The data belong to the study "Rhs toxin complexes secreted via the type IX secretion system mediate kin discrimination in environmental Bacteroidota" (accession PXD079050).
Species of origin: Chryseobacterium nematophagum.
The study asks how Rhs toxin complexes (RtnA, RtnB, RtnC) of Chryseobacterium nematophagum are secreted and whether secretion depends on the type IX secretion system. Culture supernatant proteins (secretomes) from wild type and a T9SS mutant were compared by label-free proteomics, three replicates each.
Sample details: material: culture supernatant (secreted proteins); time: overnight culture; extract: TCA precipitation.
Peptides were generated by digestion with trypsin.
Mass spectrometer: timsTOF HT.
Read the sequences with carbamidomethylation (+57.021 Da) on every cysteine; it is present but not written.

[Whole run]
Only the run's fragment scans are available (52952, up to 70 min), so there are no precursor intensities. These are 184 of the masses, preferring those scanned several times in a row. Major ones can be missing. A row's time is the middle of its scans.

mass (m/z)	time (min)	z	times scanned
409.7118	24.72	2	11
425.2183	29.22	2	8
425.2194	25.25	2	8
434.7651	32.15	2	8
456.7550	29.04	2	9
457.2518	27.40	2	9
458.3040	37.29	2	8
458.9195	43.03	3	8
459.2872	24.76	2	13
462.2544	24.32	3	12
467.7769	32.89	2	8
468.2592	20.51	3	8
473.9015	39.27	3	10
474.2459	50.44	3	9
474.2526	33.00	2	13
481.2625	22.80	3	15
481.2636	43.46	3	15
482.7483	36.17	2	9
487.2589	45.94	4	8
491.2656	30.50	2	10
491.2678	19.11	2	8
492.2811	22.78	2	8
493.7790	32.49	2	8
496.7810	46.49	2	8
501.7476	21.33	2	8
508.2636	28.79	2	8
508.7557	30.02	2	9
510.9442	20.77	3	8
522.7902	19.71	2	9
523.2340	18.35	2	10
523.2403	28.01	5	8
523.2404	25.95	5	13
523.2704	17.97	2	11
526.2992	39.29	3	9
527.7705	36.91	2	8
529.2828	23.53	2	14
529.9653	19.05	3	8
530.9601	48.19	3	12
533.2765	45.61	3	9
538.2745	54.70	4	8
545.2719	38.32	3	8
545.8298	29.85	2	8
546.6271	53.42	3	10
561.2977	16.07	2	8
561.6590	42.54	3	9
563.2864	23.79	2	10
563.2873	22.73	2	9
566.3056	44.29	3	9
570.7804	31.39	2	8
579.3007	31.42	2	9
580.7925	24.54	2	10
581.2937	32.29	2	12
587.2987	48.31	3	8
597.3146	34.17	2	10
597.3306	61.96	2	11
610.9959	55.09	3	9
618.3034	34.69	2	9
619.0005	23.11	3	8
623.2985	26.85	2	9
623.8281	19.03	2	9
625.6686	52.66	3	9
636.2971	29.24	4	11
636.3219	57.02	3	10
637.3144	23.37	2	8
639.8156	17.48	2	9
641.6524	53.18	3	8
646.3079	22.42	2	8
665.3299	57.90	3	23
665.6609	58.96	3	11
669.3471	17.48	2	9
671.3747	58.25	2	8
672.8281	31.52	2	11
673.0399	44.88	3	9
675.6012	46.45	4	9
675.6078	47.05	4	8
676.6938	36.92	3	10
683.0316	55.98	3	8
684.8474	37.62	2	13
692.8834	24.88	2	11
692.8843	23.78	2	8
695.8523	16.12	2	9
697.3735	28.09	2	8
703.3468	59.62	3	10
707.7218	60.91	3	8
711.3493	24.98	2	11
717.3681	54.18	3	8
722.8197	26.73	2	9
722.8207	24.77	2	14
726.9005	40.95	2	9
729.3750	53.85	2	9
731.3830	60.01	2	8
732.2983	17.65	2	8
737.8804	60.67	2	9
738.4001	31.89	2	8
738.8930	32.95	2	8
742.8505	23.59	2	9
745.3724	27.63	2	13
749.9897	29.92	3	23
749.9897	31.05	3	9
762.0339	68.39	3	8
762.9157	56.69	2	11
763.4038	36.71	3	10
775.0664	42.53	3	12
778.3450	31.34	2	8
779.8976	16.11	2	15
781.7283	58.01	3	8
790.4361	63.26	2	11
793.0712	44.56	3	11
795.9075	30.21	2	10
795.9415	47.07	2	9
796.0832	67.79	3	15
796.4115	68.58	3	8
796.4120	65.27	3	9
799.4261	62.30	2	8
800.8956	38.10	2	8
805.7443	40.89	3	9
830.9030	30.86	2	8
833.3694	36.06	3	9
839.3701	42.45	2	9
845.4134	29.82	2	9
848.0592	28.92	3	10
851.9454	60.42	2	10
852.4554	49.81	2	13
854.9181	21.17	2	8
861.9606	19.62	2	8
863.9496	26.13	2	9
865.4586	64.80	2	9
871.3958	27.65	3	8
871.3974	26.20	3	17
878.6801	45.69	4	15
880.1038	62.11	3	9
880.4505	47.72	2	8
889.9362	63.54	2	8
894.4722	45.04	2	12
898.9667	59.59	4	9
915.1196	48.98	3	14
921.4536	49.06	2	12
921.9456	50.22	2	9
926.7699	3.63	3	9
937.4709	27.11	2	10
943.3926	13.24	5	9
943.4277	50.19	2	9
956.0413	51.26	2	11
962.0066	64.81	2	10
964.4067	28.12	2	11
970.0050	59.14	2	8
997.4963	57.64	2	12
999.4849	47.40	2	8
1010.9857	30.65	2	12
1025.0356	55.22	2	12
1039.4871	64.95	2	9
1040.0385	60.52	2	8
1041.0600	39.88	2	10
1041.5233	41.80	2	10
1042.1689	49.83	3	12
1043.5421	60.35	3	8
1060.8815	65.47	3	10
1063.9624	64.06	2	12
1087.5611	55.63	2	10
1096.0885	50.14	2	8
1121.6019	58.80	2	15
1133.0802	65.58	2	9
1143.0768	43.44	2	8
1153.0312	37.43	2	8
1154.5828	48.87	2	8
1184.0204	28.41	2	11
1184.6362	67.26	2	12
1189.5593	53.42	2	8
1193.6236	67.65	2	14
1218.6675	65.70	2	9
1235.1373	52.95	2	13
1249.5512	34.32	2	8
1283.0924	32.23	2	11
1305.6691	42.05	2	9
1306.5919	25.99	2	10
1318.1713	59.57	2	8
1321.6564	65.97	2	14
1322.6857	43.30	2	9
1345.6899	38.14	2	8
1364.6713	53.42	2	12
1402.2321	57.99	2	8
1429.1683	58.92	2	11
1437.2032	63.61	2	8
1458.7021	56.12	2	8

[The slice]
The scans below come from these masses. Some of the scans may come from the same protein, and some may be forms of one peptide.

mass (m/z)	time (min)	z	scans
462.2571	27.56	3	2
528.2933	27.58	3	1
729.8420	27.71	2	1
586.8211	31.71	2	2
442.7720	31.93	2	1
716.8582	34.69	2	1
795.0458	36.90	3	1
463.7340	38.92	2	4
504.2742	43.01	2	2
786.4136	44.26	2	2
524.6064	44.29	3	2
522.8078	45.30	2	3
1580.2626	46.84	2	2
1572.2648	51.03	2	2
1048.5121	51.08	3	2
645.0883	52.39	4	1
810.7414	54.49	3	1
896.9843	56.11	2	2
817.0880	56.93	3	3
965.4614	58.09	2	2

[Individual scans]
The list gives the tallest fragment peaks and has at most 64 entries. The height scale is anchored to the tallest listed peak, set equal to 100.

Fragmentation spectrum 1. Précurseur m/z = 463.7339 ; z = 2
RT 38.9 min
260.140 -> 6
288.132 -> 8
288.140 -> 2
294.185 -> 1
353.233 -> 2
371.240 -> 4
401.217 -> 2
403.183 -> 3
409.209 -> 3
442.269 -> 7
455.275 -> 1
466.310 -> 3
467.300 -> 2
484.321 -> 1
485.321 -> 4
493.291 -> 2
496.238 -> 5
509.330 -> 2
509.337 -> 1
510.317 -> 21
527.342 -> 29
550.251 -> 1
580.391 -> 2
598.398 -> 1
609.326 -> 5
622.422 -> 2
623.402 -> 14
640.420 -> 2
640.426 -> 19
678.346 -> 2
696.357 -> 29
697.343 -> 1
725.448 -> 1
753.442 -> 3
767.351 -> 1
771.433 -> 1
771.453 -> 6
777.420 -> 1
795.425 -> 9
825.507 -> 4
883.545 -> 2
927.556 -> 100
Possible sequences:
1. MVSLSDFK (highly likely)
Protein: Thioredoxin family protein (D1632_02510, A0A3M7LGZ9)
Assigned peaks: {"y2": 294.185, "y3": 409.209, "y4": 496.238, "y5": 609.326, "y6-H2O": 678.346, "y6": 696.357, "y7-H2O": 777.420, "y7": 795.425}

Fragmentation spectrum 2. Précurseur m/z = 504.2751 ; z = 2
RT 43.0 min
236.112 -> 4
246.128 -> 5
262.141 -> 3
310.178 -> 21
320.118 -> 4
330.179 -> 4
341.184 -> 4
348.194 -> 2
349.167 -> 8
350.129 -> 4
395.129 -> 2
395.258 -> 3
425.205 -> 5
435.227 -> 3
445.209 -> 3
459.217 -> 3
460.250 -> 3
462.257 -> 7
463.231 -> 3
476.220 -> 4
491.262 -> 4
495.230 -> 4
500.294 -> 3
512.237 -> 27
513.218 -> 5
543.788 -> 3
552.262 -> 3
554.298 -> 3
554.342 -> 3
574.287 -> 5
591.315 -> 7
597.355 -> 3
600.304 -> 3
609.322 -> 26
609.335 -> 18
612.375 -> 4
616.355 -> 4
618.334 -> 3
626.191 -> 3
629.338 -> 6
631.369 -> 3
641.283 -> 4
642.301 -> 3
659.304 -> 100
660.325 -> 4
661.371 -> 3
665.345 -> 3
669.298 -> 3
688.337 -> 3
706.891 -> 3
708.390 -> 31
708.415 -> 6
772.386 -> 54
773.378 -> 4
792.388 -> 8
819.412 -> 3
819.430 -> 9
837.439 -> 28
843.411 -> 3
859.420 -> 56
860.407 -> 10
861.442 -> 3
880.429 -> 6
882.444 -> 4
Possible sequences:
1. GLEVFLSDK (almost certain)
Protein: UDP-N-acetylmuramoylalanine--D-glutamate ligase (murD, A0A3M7LGJ2)
Assigned peaks: {"y2": 262.141, "internal FLS-H2O": 330.179, "internal FLS": 348.194, "y3": 349.167, "y4": 462.257, "y5-H2O": 591.315, "y5": 609.322, "y6": 708.390, "y7-H2O": 819.430, "y7": 837.439, "b8-H2O": 843.411, "b8": 861.442}

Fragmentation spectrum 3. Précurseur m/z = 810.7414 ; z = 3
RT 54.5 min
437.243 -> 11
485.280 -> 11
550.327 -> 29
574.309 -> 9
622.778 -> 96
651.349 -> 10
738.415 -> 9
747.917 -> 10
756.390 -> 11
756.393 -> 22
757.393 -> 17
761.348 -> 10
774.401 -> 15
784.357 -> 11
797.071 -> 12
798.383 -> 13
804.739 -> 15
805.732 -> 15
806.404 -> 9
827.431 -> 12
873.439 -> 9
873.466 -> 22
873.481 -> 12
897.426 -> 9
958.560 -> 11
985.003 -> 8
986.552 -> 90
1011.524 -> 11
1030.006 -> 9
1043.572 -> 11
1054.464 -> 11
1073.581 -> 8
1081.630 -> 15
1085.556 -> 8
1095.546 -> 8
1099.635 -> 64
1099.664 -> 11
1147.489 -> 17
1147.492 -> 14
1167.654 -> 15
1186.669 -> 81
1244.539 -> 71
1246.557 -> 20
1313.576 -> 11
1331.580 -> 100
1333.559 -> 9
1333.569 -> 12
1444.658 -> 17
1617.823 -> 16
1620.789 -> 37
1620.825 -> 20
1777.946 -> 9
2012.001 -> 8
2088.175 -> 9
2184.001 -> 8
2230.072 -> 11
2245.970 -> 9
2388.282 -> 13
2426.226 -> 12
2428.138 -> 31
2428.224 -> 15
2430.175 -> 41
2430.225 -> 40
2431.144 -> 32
Possible sequences:
1. SLATKGDTVLLSPCCASFDLFK (highly likely)
Protein: UDP-N-acetylmuramoylalanine--D-glutamate ligase (murD, A0A3M7LGJ2)
Assigned peaks: {"b9²⁺": 437.243, "b11²⁺": 550.327, "y10²⁺": 622.778, "y5-H2O": 651.349, "b8-H2O": 756.390, "y6": 756.393, "y6 13C": 757.393, "b8": 774.401, "parent-H2O³⁺": 804.739, "y7": 827.431, "b9": 873.466, "a10": 958.560, "b10": 986.552, "b11-H2O": 1081.630, "b11": 1099.635, "y9": 1147.492, "b12": 1186.669, "y10": 1244.539, "y11-H2O": 1313.576, "y11": 1331.580, "y12": 1444.658, "y20": 2230.072}

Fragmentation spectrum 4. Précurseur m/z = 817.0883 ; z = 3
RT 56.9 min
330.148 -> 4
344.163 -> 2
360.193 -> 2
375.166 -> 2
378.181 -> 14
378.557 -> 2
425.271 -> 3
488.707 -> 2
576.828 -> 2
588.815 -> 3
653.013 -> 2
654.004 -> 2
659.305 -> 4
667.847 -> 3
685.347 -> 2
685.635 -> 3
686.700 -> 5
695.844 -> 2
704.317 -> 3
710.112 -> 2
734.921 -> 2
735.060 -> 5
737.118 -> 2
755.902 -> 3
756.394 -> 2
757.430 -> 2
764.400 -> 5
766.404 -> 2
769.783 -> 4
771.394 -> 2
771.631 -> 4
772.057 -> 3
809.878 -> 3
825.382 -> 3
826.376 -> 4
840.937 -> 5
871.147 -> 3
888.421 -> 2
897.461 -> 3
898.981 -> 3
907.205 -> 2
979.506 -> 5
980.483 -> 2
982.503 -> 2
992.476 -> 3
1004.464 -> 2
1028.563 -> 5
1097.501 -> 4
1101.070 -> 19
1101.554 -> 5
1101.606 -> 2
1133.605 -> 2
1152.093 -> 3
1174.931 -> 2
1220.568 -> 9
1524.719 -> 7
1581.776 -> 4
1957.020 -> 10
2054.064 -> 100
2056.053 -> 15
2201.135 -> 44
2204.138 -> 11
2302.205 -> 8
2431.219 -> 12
Possible sequences:
1. FTFPYLVDEGQKIFPQYGATK (almost certain)
Protein: Thioredoxin family protein (D1632_02510, A0A3M7LGZ9)
Assigned peaks: {"b3-H2O": 378.181, "y10²⁺": 576.828, "y7": 764.400, "y15²⁺": 840.937, "y19²⁺": 1101.070, "b19²⁺": 1101.554, "b20²⁺": 1152.093, "y14": 1581.776, "y17": 1957.020, "y18": 2054.064, "b17-H2O": 2056.053, "y19": 2201.135, "y20": 2302.205}

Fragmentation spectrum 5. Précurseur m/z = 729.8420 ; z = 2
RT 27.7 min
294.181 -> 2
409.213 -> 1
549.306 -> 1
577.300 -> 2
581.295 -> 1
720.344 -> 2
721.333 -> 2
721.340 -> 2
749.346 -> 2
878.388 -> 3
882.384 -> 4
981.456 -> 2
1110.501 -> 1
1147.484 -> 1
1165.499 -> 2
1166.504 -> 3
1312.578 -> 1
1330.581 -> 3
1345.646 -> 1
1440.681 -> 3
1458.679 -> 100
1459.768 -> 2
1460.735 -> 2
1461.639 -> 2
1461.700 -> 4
Possible sequences:
1. KGYEVGDEATDFK (almost certain)
Protein: Thioredoxin family protein (D1632_02510, A0A3M7LGZ9)
Assigned peaks: {"y2": 294.181, "y3": 409.213, "a5": 549.306, "b5": 577.300, "y5": 581.295, "parent-NH3²⁺": 721.333, "b7": 749.346, "b8": 878.388, "y8": 882.384, "y9": 981.456, "y10": 1110.501, "b11-H2O": 1147.484, "b11": 1165.499, "b11 13C": 1166.504, "b12": 1312.578, "y12": 1330.581, "parent": 1458.679}

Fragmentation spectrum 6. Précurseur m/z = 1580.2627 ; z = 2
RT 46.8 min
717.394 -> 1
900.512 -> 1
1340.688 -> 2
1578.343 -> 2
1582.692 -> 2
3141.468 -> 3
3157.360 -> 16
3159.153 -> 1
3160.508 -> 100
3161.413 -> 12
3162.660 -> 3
Possible sequences:
1. SLGYPVVAINPNDPNVQPEDGYQQM[Oxidation]IER (about even)
Protein: Thioredoxin family protein (D1632_02510, A0A3M7LGZ9), if the peptide is right
Assigned peaks: {"b9": 900.512, "b13": 1340.688}

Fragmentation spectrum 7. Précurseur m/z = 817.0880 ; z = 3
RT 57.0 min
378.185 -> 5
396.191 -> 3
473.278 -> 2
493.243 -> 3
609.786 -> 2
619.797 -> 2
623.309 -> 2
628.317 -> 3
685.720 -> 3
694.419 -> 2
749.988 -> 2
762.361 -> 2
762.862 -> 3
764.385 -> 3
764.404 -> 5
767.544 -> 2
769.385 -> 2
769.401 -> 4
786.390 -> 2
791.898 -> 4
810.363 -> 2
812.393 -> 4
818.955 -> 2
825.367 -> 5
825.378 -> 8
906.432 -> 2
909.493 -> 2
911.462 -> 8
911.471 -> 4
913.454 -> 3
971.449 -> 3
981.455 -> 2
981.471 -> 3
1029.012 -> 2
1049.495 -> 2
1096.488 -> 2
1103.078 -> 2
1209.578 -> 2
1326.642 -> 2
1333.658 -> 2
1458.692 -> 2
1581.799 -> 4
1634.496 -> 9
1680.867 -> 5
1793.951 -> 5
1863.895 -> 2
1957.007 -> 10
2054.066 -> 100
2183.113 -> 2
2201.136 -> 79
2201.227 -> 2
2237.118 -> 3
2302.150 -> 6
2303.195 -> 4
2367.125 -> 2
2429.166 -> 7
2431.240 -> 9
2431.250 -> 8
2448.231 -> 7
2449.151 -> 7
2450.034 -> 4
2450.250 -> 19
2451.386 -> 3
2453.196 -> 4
The same precursor as scan 4 and at about the same time. Shared peaks include scan 4's y7, y14, y17, y18 and y19.
Possible sequences:
1. FTFPYLVDEGQKIFPQYGATK (highly likely)
Protein: Thioredoxin family protein (D1632_02510, A0A3M7LGZ9)
Assigned peaks: {"b3-H2O": 378.185, "b3": 396.191, "internal PYLV": 473.278, "b4": 493.243, "y7": 764.385, "b6": 769.385, "y8": 911.462, "b17-NH3²⁺": 1029.012, "y14": 1581.799, "y15": 1680.867, "y16": 1793.951, "y17": 1957.007, "y18": 2054.066, "y19-H2O": 2183.113, "y19": 2201.136, "y20": 2302.150}

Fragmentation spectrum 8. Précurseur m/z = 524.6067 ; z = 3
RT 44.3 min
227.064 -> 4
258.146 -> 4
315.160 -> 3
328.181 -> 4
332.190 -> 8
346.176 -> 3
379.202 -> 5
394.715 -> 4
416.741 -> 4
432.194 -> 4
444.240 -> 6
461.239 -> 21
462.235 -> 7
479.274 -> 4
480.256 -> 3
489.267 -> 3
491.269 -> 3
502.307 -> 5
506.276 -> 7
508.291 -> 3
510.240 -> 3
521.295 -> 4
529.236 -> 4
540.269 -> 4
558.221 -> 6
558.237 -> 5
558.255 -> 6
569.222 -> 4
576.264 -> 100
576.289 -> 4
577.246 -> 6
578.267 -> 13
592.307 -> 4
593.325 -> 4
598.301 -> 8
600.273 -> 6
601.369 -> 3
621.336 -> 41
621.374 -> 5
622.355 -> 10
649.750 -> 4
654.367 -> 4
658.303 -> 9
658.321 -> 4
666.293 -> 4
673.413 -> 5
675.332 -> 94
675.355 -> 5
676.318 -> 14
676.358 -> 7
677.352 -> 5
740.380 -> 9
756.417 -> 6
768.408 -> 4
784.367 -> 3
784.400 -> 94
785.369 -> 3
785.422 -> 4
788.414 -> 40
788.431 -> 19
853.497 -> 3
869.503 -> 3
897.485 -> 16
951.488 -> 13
Possible sequences:
1. KFTFPYLVDEGQK (almost certain)
Protein: Thioredoxin family protein (D1632_02510, A0A3M7LGZ9)
Assigned peaks: {"y2-NH3": 258.146, "y3": 332.190, "internal TFP": 346.176, "y7²⁺": 394.715, "y4": 461.239, "b4-H2O": 506.276, "y5-H2O": 558.255, "y5": 576.264, "y10²⁺": 598.301, "b5": 621.336, "y6-NH3": 658.303, "y6": 675.332, "b6": 784.400, "y7": 788.414, "b7": 897.485, "y8": 951.488}

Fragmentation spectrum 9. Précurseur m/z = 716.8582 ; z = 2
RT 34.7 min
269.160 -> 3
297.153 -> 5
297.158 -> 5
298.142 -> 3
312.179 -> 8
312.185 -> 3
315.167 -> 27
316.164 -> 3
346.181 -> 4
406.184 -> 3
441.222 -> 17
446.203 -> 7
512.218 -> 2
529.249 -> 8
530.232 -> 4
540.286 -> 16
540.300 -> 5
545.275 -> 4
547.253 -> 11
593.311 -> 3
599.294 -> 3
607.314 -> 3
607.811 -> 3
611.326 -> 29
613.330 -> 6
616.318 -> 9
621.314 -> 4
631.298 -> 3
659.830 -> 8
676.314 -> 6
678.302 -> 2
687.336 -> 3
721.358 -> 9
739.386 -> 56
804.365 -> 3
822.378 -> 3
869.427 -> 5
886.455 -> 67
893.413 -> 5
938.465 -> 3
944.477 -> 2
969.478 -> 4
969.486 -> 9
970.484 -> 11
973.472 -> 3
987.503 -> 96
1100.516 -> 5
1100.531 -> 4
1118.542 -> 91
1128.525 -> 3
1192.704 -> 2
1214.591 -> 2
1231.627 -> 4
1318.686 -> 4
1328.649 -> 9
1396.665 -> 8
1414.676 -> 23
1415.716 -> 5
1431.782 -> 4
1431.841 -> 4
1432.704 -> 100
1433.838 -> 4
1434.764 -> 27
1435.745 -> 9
Possible sequences:
1. NSLMTFQAVEHR (almost certain)
Protein: UDP-N-acetylmuramoylalanine--D-glutamate ligase (murD, A0A3M7LGJ2)
Assigned peaks: {"b3-H2O": 297.158, "b3-NH3": 298.142, "y2": 312.179, "b3": 315.167, "internal LMT": 346.181, "y3": 441.222, "b4": 446.203, "b5-H2O": 529.249, "b5-NH3": 530.232, "y4": 540.286, "b5": 547.253, "y5-H2O": 593.311, "y10-H2O²⁺": 607.314, "y10-NH3²⁺": 607.811, "y5": 611.326, "y10²⁺": 616.318, "y11²⁺": 659.830, "b6-H2O": 676.314, "y6": 739.386, "b7-H2O": 804.365, "b7": 822.378, "y7-NH3": 869.427, "y7": 886.455, "b8": 893.413, "y8-H2O": 969.486, "y8-NH3": 970.484, "y8": 987.503, "y9-H2O": 1100.531, "y9": 1118.542, "y10-NH3": 1214.591, "y10": 1231.627, "parent": 1432.704}

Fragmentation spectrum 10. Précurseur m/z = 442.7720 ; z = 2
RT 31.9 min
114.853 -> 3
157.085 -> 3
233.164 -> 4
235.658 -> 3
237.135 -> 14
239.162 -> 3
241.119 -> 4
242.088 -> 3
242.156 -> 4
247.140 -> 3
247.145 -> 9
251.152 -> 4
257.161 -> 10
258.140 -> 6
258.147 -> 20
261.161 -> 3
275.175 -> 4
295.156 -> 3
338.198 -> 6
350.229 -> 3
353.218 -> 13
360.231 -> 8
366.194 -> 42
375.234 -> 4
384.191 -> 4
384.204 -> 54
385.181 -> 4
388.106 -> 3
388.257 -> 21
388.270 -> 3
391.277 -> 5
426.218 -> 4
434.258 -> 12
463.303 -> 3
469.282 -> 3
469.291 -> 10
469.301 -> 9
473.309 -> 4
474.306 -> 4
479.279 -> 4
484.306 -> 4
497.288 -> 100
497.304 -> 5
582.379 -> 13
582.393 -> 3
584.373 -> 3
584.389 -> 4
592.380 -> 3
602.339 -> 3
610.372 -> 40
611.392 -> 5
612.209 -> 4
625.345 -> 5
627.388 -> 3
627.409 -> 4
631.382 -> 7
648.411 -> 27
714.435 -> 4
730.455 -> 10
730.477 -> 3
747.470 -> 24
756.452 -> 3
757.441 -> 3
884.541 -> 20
Possible sequences:
1. HVFIIQK (highly likely)
Protein: Thioredoxin family protein (D1632_02510, A0A3M7LGZ9)
Assigned peaks: {"internal FI-CO": 233.164, "b2": 237.135, "internal VF": 247.145, "y2-H2O": 257.161, "y2-NH3": 258.147, "internal FI": 261.161, "y2": 275.175, "internal VFI": 360.231, "b3-H2O": 366.194, "b3": 384.204, "y3": 388.257, "parent-NH3²⁺": 434.258, "a4": 469.291, "b4-H2O": 479.279, "b4": 497.288, "a5": 582.379, "b5": 610.372, "y5-NH3": 631.382, "y5": 648.411, "y6-NH3": 730.455, "parent": 884.541}

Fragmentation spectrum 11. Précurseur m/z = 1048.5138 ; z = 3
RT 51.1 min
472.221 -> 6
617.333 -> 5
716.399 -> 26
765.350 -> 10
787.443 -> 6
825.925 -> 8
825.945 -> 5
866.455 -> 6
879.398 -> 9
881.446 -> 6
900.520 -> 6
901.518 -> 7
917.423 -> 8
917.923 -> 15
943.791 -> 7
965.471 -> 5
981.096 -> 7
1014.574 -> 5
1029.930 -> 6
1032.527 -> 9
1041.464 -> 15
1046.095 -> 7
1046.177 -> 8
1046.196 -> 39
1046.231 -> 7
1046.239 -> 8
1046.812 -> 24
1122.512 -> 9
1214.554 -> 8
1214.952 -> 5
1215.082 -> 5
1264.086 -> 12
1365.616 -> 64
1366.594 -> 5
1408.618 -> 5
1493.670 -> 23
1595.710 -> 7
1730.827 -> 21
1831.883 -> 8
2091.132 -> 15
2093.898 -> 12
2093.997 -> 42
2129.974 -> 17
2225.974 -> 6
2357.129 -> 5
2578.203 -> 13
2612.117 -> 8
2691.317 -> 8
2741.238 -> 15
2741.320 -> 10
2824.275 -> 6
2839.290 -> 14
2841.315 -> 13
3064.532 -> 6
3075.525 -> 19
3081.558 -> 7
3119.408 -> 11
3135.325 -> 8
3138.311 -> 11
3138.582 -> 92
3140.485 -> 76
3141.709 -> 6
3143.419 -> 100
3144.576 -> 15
Possible sequences:
1. SLGYPVVAINPNDPNVQPEDGYQQMIER (highly likely)
Protein: Thioredoxin family protein (D1632_02510, A0A3M7LGZ9)
Assigned peaks: {"b6": 617.333, "b7": 716.399, "b8": 787.443, "b9": 900.520, "b10": 1014.574, "y19²⁺": 1122.512, "y21²⁺": 1214.554, "y22²⁺": 1264.086, "y11": 1365.616, "y12": 1493.670, "y18": 2129.974, "y19-H2O": 2225.974, "y20": 2357.129, "b24-H2O": 2578.203}

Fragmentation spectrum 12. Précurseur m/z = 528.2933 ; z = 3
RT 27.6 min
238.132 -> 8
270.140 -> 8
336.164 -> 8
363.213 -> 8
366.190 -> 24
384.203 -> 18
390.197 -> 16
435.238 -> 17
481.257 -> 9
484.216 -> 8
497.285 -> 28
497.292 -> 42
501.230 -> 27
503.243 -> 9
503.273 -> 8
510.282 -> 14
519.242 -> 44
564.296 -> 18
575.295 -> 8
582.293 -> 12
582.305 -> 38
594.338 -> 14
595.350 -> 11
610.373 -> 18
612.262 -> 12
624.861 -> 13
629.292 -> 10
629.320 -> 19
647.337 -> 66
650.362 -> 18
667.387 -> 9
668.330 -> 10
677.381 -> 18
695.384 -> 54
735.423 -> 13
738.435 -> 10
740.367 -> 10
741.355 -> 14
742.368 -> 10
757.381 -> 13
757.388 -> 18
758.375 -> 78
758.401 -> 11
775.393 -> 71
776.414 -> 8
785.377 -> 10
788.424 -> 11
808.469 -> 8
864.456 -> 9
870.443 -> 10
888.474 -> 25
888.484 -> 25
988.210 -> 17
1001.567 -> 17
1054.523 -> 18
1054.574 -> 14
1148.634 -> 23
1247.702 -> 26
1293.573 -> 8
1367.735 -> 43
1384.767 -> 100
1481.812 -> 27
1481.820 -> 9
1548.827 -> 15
Possible sequences:
1. TPHVFIIQKENEK (almost certain)
Protein: Thioredoxin family protein (D1632_02510, A0A3M7LGZ9)
Assigned peaks: {"b3": 336.164, "internal HVF": 384.203, "y3": 390.197, "b4": 435.238, "internal PHVF": 481.257, "internal HVFI": 497.285, "y4-H2O": 501.230, "y4": 519.242, "b5-H2O": 564.296, "b5": 582.305, "internal PHVFI": 594.338, "y5-H2O": 629.320, "y5": 647.337, "b6-H2O": 677.381, "b6": 695.384, "y6-H2O": 757.381, "y6-NH3": 758.375, "y6": 775.393, "b7": 808.469, "y7": 888.474, "y8": 1001.567, "y9": 1148.634, "y10": 1247.702, "y11-NH3": 1367.735, "y11": 1384.767, "y12": 1481.812}

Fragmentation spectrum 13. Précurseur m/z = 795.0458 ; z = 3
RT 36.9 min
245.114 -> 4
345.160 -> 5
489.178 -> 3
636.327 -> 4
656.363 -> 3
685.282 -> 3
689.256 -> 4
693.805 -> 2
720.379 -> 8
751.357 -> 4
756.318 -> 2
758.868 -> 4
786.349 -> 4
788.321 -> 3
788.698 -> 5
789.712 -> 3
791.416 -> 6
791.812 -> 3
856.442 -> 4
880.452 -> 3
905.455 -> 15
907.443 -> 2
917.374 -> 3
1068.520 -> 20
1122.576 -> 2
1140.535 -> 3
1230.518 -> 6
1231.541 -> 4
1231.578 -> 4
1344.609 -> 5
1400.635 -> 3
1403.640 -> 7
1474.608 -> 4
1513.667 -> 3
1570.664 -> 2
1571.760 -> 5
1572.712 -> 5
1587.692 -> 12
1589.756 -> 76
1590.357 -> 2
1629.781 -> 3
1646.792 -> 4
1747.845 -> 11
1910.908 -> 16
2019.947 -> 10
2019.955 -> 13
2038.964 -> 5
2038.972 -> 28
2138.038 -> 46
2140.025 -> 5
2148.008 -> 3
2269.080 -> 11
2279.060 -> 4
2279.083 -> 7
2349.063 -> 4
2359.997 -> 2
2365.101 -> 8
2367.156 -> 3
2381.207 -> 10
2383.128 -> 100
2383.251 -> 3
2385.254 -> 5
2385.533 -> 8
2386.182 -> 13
Possible sequences:
1. NMVQYTQHMQEIKDYAVER (highly likely)
Protein: cysteine desulfurase (D1632_14565, A0A3M7L9Z3)
Assigned peaks: {"b3": 345.160, "y12-NH3²⁺": 751.357, "y7": 880.452, "y9": 1122.576, "y13-NH3": 1629.781, "y13": 1646.792, "y14": 1747.845, "y15": 1910.908, "y16": 2038.964, "y17": 2138.038, "y18": 2269.080, "parent": 2383.128}
Likely co-fragmented peptide: SVGDYYNANFVNAR/2 at m/z 795.37, with b6 685.282, y6 720.379, y7 791.416, y8 905.455, y9 1068.520, y12 1403.640

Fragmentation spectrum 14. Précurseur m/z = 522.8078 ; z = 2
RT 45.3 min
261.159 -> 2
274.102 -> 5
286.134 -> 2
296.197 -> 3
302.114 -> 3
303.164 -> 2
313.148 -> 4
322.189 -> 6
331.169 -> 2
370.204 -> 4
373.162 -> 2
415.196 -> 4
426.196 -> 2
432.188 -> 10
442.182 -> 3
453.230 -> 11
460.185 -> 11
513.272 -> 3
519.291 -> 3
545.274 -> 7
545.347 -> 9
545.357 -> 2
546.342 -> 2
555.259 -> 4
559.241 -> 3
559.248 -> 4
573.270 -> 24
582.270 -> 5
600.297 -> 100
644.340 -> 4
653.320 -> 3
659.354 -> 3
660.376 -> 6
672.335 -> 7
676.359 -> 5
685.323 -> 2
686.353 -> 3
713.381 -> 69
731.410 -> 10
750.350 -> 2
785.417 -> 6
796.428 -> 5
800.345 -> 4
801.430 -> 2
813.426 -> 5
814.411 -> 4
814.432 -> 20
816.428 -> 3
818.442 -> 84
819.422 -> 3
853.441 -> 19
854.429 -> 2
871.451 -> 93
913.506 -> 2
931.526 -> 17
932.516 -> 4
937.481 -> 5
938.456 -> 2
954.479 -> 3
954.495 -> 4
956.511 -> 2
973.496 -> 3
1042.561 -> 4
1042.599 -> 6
Possible sequences:
1. ILSADWIVK (almost certain)
Protein: UDP-N-acetylmuramoylalanine--D-glutamate ligase (murD, A0A3M7LGJ2)
Assigned peaks: {"internal SAD": 274.102, "b3-H2O": 296.197, "internal DWI": 415.196, "internal SADW": 460.185, "y4": 545.347, "y5": 660.376, "b6": 686.353, "y6": 731.410, "y7": 818.442, "y8": 931.526}

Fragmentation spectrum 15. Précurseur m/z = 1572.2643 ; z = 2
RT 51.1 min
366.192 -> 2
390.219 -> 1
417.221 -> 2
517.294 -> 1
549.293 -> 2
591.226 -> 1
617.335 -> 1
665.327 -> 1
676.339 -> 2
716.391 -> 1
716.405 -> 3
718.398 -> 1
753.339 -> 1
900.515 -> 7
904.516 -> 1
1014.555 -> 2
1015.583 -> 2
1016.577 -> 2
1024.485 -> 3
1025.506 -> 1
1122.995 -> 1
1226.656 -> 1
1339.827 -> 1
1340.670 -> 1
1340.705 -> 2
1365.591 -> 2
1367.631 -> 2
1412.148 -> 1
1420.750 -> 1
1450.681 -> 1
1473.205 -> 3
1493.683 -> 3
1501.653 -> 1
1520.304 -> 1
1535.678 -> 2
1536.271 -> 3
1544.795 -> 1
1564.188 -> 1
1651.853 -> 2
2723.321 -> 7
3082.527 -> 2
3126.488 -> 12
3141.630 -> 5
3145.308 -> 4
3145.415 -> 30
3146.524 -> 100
The same neutral mass as scan 11, at another charge and at about the same time. Recurring here: that scan's b6, b7, b9, b10, y11 and y12.
Possible sequences:
1. SLGYPVVAINPNDPNVQPEDGYQQMIER (highly likely)
Protein: Thioredoxin family protein (D1632_02510, A0A3M7LGZ9)
Assigned peaks: {"b6": 617.335, "y5": 676.339, "b7": 716.391, "b9": 900.515, "b10": 1014.555, "y8": 1024.485, "b13": 1340.670, "y11": 1365.591, "y12": 1493.683, "y24": 2723.321}

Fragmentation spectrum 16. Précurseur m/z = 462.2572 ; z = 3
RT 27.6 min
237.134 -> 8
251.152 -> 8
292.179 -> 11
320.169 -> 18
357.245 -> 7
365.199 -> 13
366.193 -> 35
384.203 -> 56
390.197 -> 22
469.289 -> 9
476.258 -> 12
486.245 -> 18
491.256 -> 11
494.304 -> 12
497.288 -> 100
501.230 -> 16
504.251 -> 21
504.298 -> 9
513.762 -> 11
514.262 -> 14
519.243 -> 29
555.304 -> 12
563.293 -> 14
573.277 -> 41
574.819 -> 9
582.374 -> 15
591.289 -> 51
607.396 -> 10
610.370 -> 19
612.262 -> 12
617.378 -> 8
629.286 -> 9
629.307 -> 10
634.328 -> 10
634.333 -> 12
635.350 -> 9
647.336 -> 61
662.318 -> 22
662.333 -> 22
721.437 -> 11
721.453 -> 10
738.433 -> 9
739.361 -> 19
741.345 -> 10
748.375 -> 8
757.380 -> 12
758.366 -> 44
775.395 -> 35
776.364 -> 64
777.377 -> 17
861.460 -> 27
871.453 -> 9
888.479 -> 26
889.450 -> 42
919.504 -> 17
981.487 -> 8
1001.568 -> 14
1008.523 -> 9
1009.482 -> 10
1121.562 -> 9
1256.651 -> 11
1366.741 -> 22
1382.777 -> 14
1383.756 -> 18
Against scan 12, the neutral mass is about 198.11 Da lighter. Recurring here: that scan's y3, y4, y5, y6, y7 and y8. Moved by the same mass: scan 12's b4 to 237.134 (b2 here), b5 to 384.203 (b3 here), b6 to 497.288 (b4 here), b7 to 610.370 (b5 here).
Possible sequences:
1. HVFIIQKENEK (almost certain)
Protein: Thioredoxin family protein (D1632_02510, A0A3M7LGZ9)
Assigned peaks: {"b2": 237.134, "b3-H2O": 366.193, "b3": 384.203, "y3": 390.197, "a4": 469.289, "b4": 497.288, "y4-H2O": 501.230, "y4": 519.243, "b9²⁺": 555.304, "y9²⁺": 574.819, "a5": 582.374, "b5": 610.370, "y5": 647.336, "b6": 738.433, "y6-H2O": 757.380, "y6-NH3": 758.366, "y6": 775.395, "y7-NH3": 871.453, "y7": 888.479, "y8": 1001.568}

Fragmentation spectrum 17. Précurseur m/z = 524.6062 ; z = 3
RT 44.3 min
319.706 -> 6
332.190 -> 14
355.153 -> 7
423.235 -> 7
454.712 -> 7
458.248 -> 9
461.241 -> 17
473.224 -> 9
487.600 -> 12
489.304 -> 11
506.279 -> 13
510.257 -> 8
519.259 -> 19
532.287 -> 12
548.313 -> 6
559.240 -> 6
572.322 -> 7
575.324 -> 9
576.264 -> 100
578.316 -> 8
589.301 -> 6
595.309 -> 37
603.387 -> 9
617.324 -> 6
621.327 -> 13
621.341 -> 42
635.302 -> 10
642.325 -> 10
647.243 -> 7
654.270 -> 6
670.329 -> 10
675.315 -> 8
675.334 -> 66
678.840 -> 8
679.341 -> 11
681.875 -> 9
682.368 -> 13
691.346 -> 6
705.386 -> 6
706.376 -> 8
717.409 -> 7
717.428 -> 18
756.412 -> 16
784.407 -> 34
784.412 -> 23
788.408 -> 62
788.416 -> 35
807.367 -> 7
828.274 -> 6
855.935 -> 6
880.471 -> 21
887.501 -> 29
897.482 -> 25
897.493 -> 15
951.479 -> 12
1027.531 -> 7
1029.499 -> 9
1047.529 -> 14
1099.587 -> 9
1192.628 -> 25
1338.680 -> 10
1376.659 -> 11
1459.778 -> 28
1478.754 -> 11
The same precursor as scan 8 and at about the same time. The peaks in common include that scan's b6, b7, y3, y4, y5, y6, y7 and y8.
Possible sequences:
1. KFTFPYLVDEGQK (almost certain)
Protein: Thioredoxin family protein (D1632_02510, A0A3M7LGZ9)
Assigned peaks: {"y3": 332.190, "y4": 461.241, "b4-H2O": 506.279, "y5-NH3": 559.240, "y5": 576.264, "y10-H2O²⁺": 589.301, "b5": 621.341, "y6": 675.334, "a6": 756.412, "b6": 784.407, "y7": 788.416, "b7-NH3": 880.471, "b7": 897.482, "y8": 951.479}

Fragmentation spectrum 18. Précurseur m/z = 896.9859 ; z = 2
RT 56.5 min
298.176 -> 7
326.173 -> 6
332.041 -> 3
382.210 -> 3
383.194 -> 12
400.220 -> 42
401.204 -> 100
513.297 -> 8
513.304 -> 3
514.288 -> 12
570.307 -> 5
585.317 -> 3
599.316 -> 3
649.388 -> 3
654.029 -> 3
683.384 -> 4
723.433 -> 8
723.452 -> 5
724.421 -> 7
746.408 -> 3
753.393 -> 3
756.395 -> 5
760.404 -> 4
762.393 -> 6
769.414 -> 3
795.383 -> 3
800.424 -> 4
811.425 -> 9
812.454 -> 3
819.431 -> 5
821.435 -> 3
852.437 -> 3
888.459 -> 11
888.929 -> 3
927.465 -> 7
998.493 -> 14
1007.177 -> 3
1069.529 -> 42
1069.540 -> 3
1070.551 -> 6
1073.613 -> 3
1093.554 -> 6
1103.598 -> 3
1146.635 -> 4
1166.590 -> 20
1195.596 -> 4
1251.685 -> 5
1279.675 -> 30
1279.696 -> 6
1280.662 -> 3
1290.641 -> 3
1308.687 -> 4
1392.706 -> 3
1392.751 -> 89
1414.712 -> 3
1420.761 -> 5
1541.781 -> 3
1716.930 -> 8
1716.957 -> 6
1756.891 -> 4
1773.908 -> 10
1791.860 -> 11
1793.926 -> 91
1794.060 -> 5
Possible sequences: no confident match

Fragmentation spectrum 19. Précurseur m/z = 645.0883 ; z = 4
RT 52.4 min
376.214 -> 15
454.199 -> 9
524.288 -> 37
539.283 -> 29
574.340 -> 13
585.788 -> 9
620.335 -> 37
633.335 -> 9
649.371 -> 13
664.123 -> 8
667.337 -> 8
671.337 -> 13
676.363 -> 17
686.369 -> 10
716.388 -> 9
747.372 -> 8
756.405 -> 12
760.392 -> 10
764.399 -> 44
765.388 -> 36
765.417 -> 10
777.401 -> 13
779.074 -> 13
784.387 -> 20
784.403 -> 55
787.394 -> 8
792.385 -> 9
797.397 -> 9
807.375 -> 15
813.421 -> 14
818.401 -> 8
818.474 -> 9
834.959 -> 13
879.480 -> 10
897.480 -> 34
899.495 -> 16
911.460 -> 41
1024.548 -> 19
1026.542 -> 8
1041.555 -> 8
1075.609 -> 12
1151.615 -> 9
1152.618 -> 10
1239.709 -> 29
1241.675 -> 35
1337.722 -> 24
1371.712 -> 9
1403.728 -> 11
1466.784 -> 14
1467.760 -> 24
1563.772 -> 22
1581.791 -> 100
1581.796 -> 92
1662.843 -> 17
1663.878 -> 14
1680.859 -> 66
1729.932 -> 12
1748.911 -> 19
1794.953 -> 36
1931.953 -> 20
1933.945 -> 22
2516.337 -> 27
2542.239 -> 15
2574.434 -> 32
Against scan 7, this peptide measures about 128.08 Da heavier. Recurring here: scan 7's y7, y8, y14 and y15. Shifted by that mass: that scan's b6 to 897.480 (b7 here).
Possible sequences:
1. KFTFPYLVDEGQKIFPQYGATK (almost certain)
Protein: Thioredoxin family protein (D1632_02510, A0A3M7LGZ9)
Assigned peaks: {"y4": 376.214, "b4": 524.288, "y5": 539.283, "y6": 667.337, "y7-NH3": 747.372, "a6": 756.405, "y7": 764.399, "b13²⁺": 777.401, "b6": 784.403, "b7-H2O": 879.480, "b7": 897.480, "y8": 911.460, "y9": 1024.548, "y12": 1337.722, "y13": 1466.784, "y14-H2O": 1563.772, "y14": 1581.791, "y15-H2O": 1662.843, "y15": 1680.859}

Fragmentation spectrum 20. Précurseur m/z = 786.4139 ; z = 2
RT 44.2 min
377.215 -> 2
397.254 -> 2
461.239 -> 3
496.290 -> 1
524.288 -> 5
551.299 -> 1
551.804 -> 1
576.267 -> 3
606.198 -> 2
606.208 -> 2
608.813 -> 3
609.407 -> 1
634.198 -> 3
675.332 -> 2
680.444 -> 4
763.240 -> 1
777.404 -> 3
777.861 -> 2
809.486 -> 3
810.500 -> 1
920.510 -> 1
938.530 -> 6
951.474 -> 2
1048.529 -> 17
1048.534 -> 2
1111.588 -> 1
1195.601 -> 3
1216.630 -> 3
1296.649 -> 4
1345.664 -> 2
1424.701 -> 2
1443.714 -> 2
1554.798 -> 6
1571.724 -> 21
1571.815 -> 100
Same neutral mass as scan 8, at another charge and at about the same time. Shared peaks include scan 8's y4, y5, y6 and y8.
Possible sequences:
1. KFTFPYLVDEGQK (almost certain)
Protein: Thioredoxin family protein (D1632_02510, A0A3M7LGZ9)
Assigned peaks: {"b3": 377.215, "y4": 461.239, "a4": 496.290, "b4": 524.288, "y5": 576.267, "y6": 675.332, "parent-H2O²⁺": 777.404, "y8": 951.474, "y9": 1048.529, "b9": 1111.588, "y10": 1195.601, "y11": 1296.649, "y12": 1443.714, "parent": 1571.815}

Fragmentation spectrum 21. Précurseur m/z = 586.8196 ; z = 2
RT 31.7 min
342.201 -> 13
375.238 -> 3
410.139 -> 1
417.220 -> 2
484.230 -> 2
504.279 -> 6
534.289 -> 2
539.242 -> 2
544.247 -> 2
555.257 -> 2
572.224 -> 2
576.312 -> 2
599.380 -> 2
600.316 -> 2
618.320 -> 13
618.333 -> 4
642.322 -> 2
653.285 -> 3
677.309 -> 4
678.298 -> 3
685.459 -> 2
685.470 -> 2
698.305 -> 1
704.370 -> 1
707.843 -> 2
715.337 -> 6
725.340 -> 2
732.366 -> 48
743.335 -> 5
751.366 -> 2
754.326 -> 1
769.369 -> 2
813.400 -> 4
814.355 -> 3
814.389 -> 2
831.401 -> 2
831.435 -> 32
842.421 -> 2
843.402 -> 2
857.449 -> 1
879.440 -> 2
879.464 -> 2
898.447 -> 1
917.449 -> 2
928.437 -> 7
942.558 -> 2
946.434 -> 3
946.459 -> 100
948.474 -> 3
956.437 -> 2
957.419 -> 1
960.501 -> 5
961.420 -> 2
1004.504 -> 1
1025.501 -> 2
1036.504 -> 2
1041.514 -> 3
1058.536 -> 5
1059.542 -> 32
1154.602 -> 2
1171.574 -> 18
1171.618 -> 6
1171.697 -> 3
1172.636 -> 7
Possible sequences:
1. ILDVNNESIR (almost certain)
Protein: UDP-N-acetylmuramoylalanine--D-glutamate ligase (murD, A0A3M7LGJ2)
Assigned peaks: {"b3": 342.201, "y3": 375.238, "y4": 504.279, "y5-H2O": 600.316, "y5": 618.320, "y6-NH3": 715.337, "y6": 732.366, "y7": 831.435, "y8-H2O": 928.437, "y8": 946.459, "y9": 1059.542, "parent": 1172.636}

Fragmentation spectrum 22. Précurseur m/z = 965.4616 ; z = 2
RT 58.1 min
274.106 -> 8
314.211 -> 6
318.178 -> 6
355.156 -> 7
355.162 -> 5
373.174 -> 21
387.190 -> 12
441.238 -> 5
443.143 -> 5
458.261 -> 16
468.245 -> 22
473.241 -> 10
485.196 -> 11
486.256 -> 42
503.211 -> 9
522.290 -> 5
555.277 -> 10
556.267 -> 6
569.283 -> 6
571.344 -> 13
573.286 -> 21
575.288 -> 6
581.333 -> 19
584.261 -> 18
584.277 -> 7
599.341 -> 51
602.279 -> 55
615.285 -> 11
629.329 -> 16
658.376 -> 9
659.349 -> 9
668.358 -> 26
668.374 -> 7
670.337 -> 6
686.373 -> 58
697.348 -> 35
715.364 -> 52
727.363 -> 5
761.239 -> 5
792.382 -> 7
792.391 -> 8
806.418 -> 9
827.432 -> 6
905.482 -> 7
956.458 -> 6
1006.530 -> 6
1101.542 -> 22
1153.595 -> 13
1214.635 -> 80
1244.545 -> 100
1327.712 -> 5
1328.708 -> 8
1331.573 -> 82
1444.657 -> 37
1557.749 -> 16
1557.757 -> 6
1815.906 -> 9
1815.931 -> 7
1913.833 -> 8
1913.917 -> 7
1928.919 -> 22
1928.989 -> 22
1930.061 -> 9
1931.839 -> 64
Compared with scan 3, this peptide measures about 500.29 Da lighter. Recurring here: that scan's y7, y10, y11 and y12. Moved by the same mass: that scan's b8 to 274.106 (b3 here), b9 to 373.174 (b4 here), b10 to 486.256 (b5 here), b11 to 599.341 (b6 here), b12 to 686.373 (b7 here).
Possible sequences:
1. GDTVLLSPCCASFDLFK (highly likely)
Protein: UDP-N-acetylmuramoylalanine--D-glutamate ligase (murD, A0A3M7LGJ2)
Assigned peaks: {"b3": 274.106, "b4-H2O": 355.162, "b4": 373.174, "a5": 458.261, "b5-H2O": 468.245, "b5": 486.256, "y4": 522.290, "a6": 571.344, "b6-H2O": 581.333, "b6": 599.341, "a7": 658.376, "b7-H2O": 668.358, "b7": 686.373, "y7": 827.432, "parent-H2O²⁺": 956.458, "y10": 1244.545, "y11": 1331.573, "y12": 1444.657, "y13": 1557.749}

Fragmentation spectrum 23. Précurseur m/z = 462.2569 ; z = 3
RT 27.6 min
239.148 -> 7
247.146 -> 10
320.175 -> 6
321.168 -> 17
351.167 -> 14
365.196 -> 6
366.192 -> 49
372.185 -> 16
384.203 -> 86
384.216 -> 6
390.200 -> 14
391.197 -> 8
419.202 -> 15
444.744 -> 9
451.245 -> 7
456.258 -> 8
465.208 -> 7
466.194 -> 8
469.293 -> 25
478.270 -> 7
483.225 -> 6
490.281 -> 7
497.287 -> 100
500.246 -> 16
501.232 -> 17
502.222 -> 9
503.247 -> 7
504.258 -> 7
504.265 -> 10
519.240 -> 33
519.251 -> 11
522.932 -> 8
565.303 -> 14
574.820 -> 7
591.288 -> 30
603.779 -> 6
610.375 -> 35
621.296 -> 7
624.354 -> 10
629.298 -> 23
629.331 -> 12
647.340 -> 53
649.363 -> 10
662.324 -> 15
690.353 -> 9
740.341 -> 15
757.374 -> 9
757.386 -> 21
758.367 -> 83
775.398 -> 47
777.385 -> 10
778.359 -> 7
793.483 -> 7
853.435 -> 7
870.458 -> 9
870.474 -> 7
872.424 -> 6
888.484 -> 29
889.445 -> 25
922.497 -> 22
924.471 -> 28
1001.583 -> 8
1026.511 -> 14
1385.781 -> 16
Same precursor as scan 16 and at about the same time. Recurring here: that scan's b4, b5, y3, y4, y5, y6, y7 and y9²⁺.
Possible sequences:
1. HVFIIQKENEK (almost certain)
Protein: Thioredoxin family protein (D1632_02510, A0A3M7LGZ9)
Assigned peaks: {"internal VF": 247.146, "b3-H2O": 366.192, "y3-H2O": 372.185, "b3": 384.203, "y3": 390.200, "y7²⁺": 444.744, "parent-H2O³⁺": 456.258, "a4": 469.293, "b4": 497.287, "internal QKEN": 500.246, "y4-H2O": 501.232, "y4-NH3": 502.222, "y4": 519.240, "y9²⁺": 574.820, "b5": 610.375, "y10²⁺": 624.354, "y5-H2O": 629.331, "y5": 647.340, "y6-H2O": 757.386, "y6-NH3": 758.367, "y6": 775.398, "y7-H2O": 870.474, "y7": 888.484}

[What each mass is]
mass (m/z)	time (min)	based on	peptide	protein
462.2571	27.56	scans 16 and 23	HVFIIQKENEK	Thioredoxin family protein (A0A3M7LGZ9)
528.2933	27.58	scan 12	TPHVFIIQKENEK	Thioredoxin family protein (A0A3M7LGZ9)
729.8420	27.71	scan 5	KGYEVGDEATDFK	Thioredoxin family protein (A0A3M7LGZ9)
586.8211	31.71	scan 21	ILDVNNESIR	murD
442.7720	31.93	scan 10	HVFIIQK	Thioredoxin family protein (A0A3M7LGZ9)
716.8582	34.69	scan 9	NSLMTFQAVEHR	murD
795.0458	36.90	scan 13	NMVQYTQHMQEIKDYAVER	cysteine desulfurase (A0A3M7L9Z3)
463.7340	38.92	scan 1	MVSLSDFK	Thioredoxin family protein (A0A3M7LGZ9)
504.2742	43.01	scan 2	GLEVFLSDK	murD
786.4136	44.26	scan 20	KFTFPYLVDEGQK	Thioredoxin family protein (A0A3M7LGZ9)
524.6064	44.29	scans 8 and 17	KFTFPYLVDEGQK	Thioredoxin family protein (A0A3M7LGZ9)
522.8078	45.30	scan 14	ILSADWIVK	murD
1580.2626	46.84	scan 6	SLGYPVVAINPNDPNVQPEDGYQQM[Oxidation]IER (uncertain)	Thioredoxin family protein (A0A3M7LGZ9), if the peptide is right
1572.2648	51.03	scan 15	SLGYPVVAINPNDPNVQPEDGYQQMIER	Thioredoxin family protein (A0A3M7LGZ9)
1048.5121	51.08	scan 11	SLGYPVVAINPNDPNVQPEDGYQQMIER	Thioredoxin family protein (A0A3M7LGZ9)
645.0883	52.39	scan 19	KFTFPYLVDEGQKIFPQYGATK	Thioredoxin family protein (A0A3M7LGZ9)
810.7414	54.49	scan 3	SLATKGDTVLLSPCCASFDLFK	murD
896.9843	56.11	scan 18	not assigned	-
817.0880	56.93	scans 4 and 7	FTFPYLVDEGQKIFPQYGATK	Thioredoxin family protein (A0A3M7LGZ9)
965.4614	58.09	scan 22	GDTVLLSPCCASFDLFK	murD

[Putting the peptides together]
- Scans 1, 4, 5, 7, 8, 10, 11, 12, 15, 16, 17, 19, 20 and 23: 9 peptides of Thioredoxin family protein (D1632_02510, A0A3M7LGZ9). These scans cover residues 39-51, 59-66, 99-126 and 131-165 of its 218 residues. Scan 6 may belong here too.
- Scans 2, 3, 9, 14, 21 and 22: 6 peptides of UDP-N-acetylmuramoylalanine--D-glutamate ligase (murD, A0A3M7LGJ2). These scans cover residues 23-31, 59-67, 286-307 and 405-426 of its 442 residues.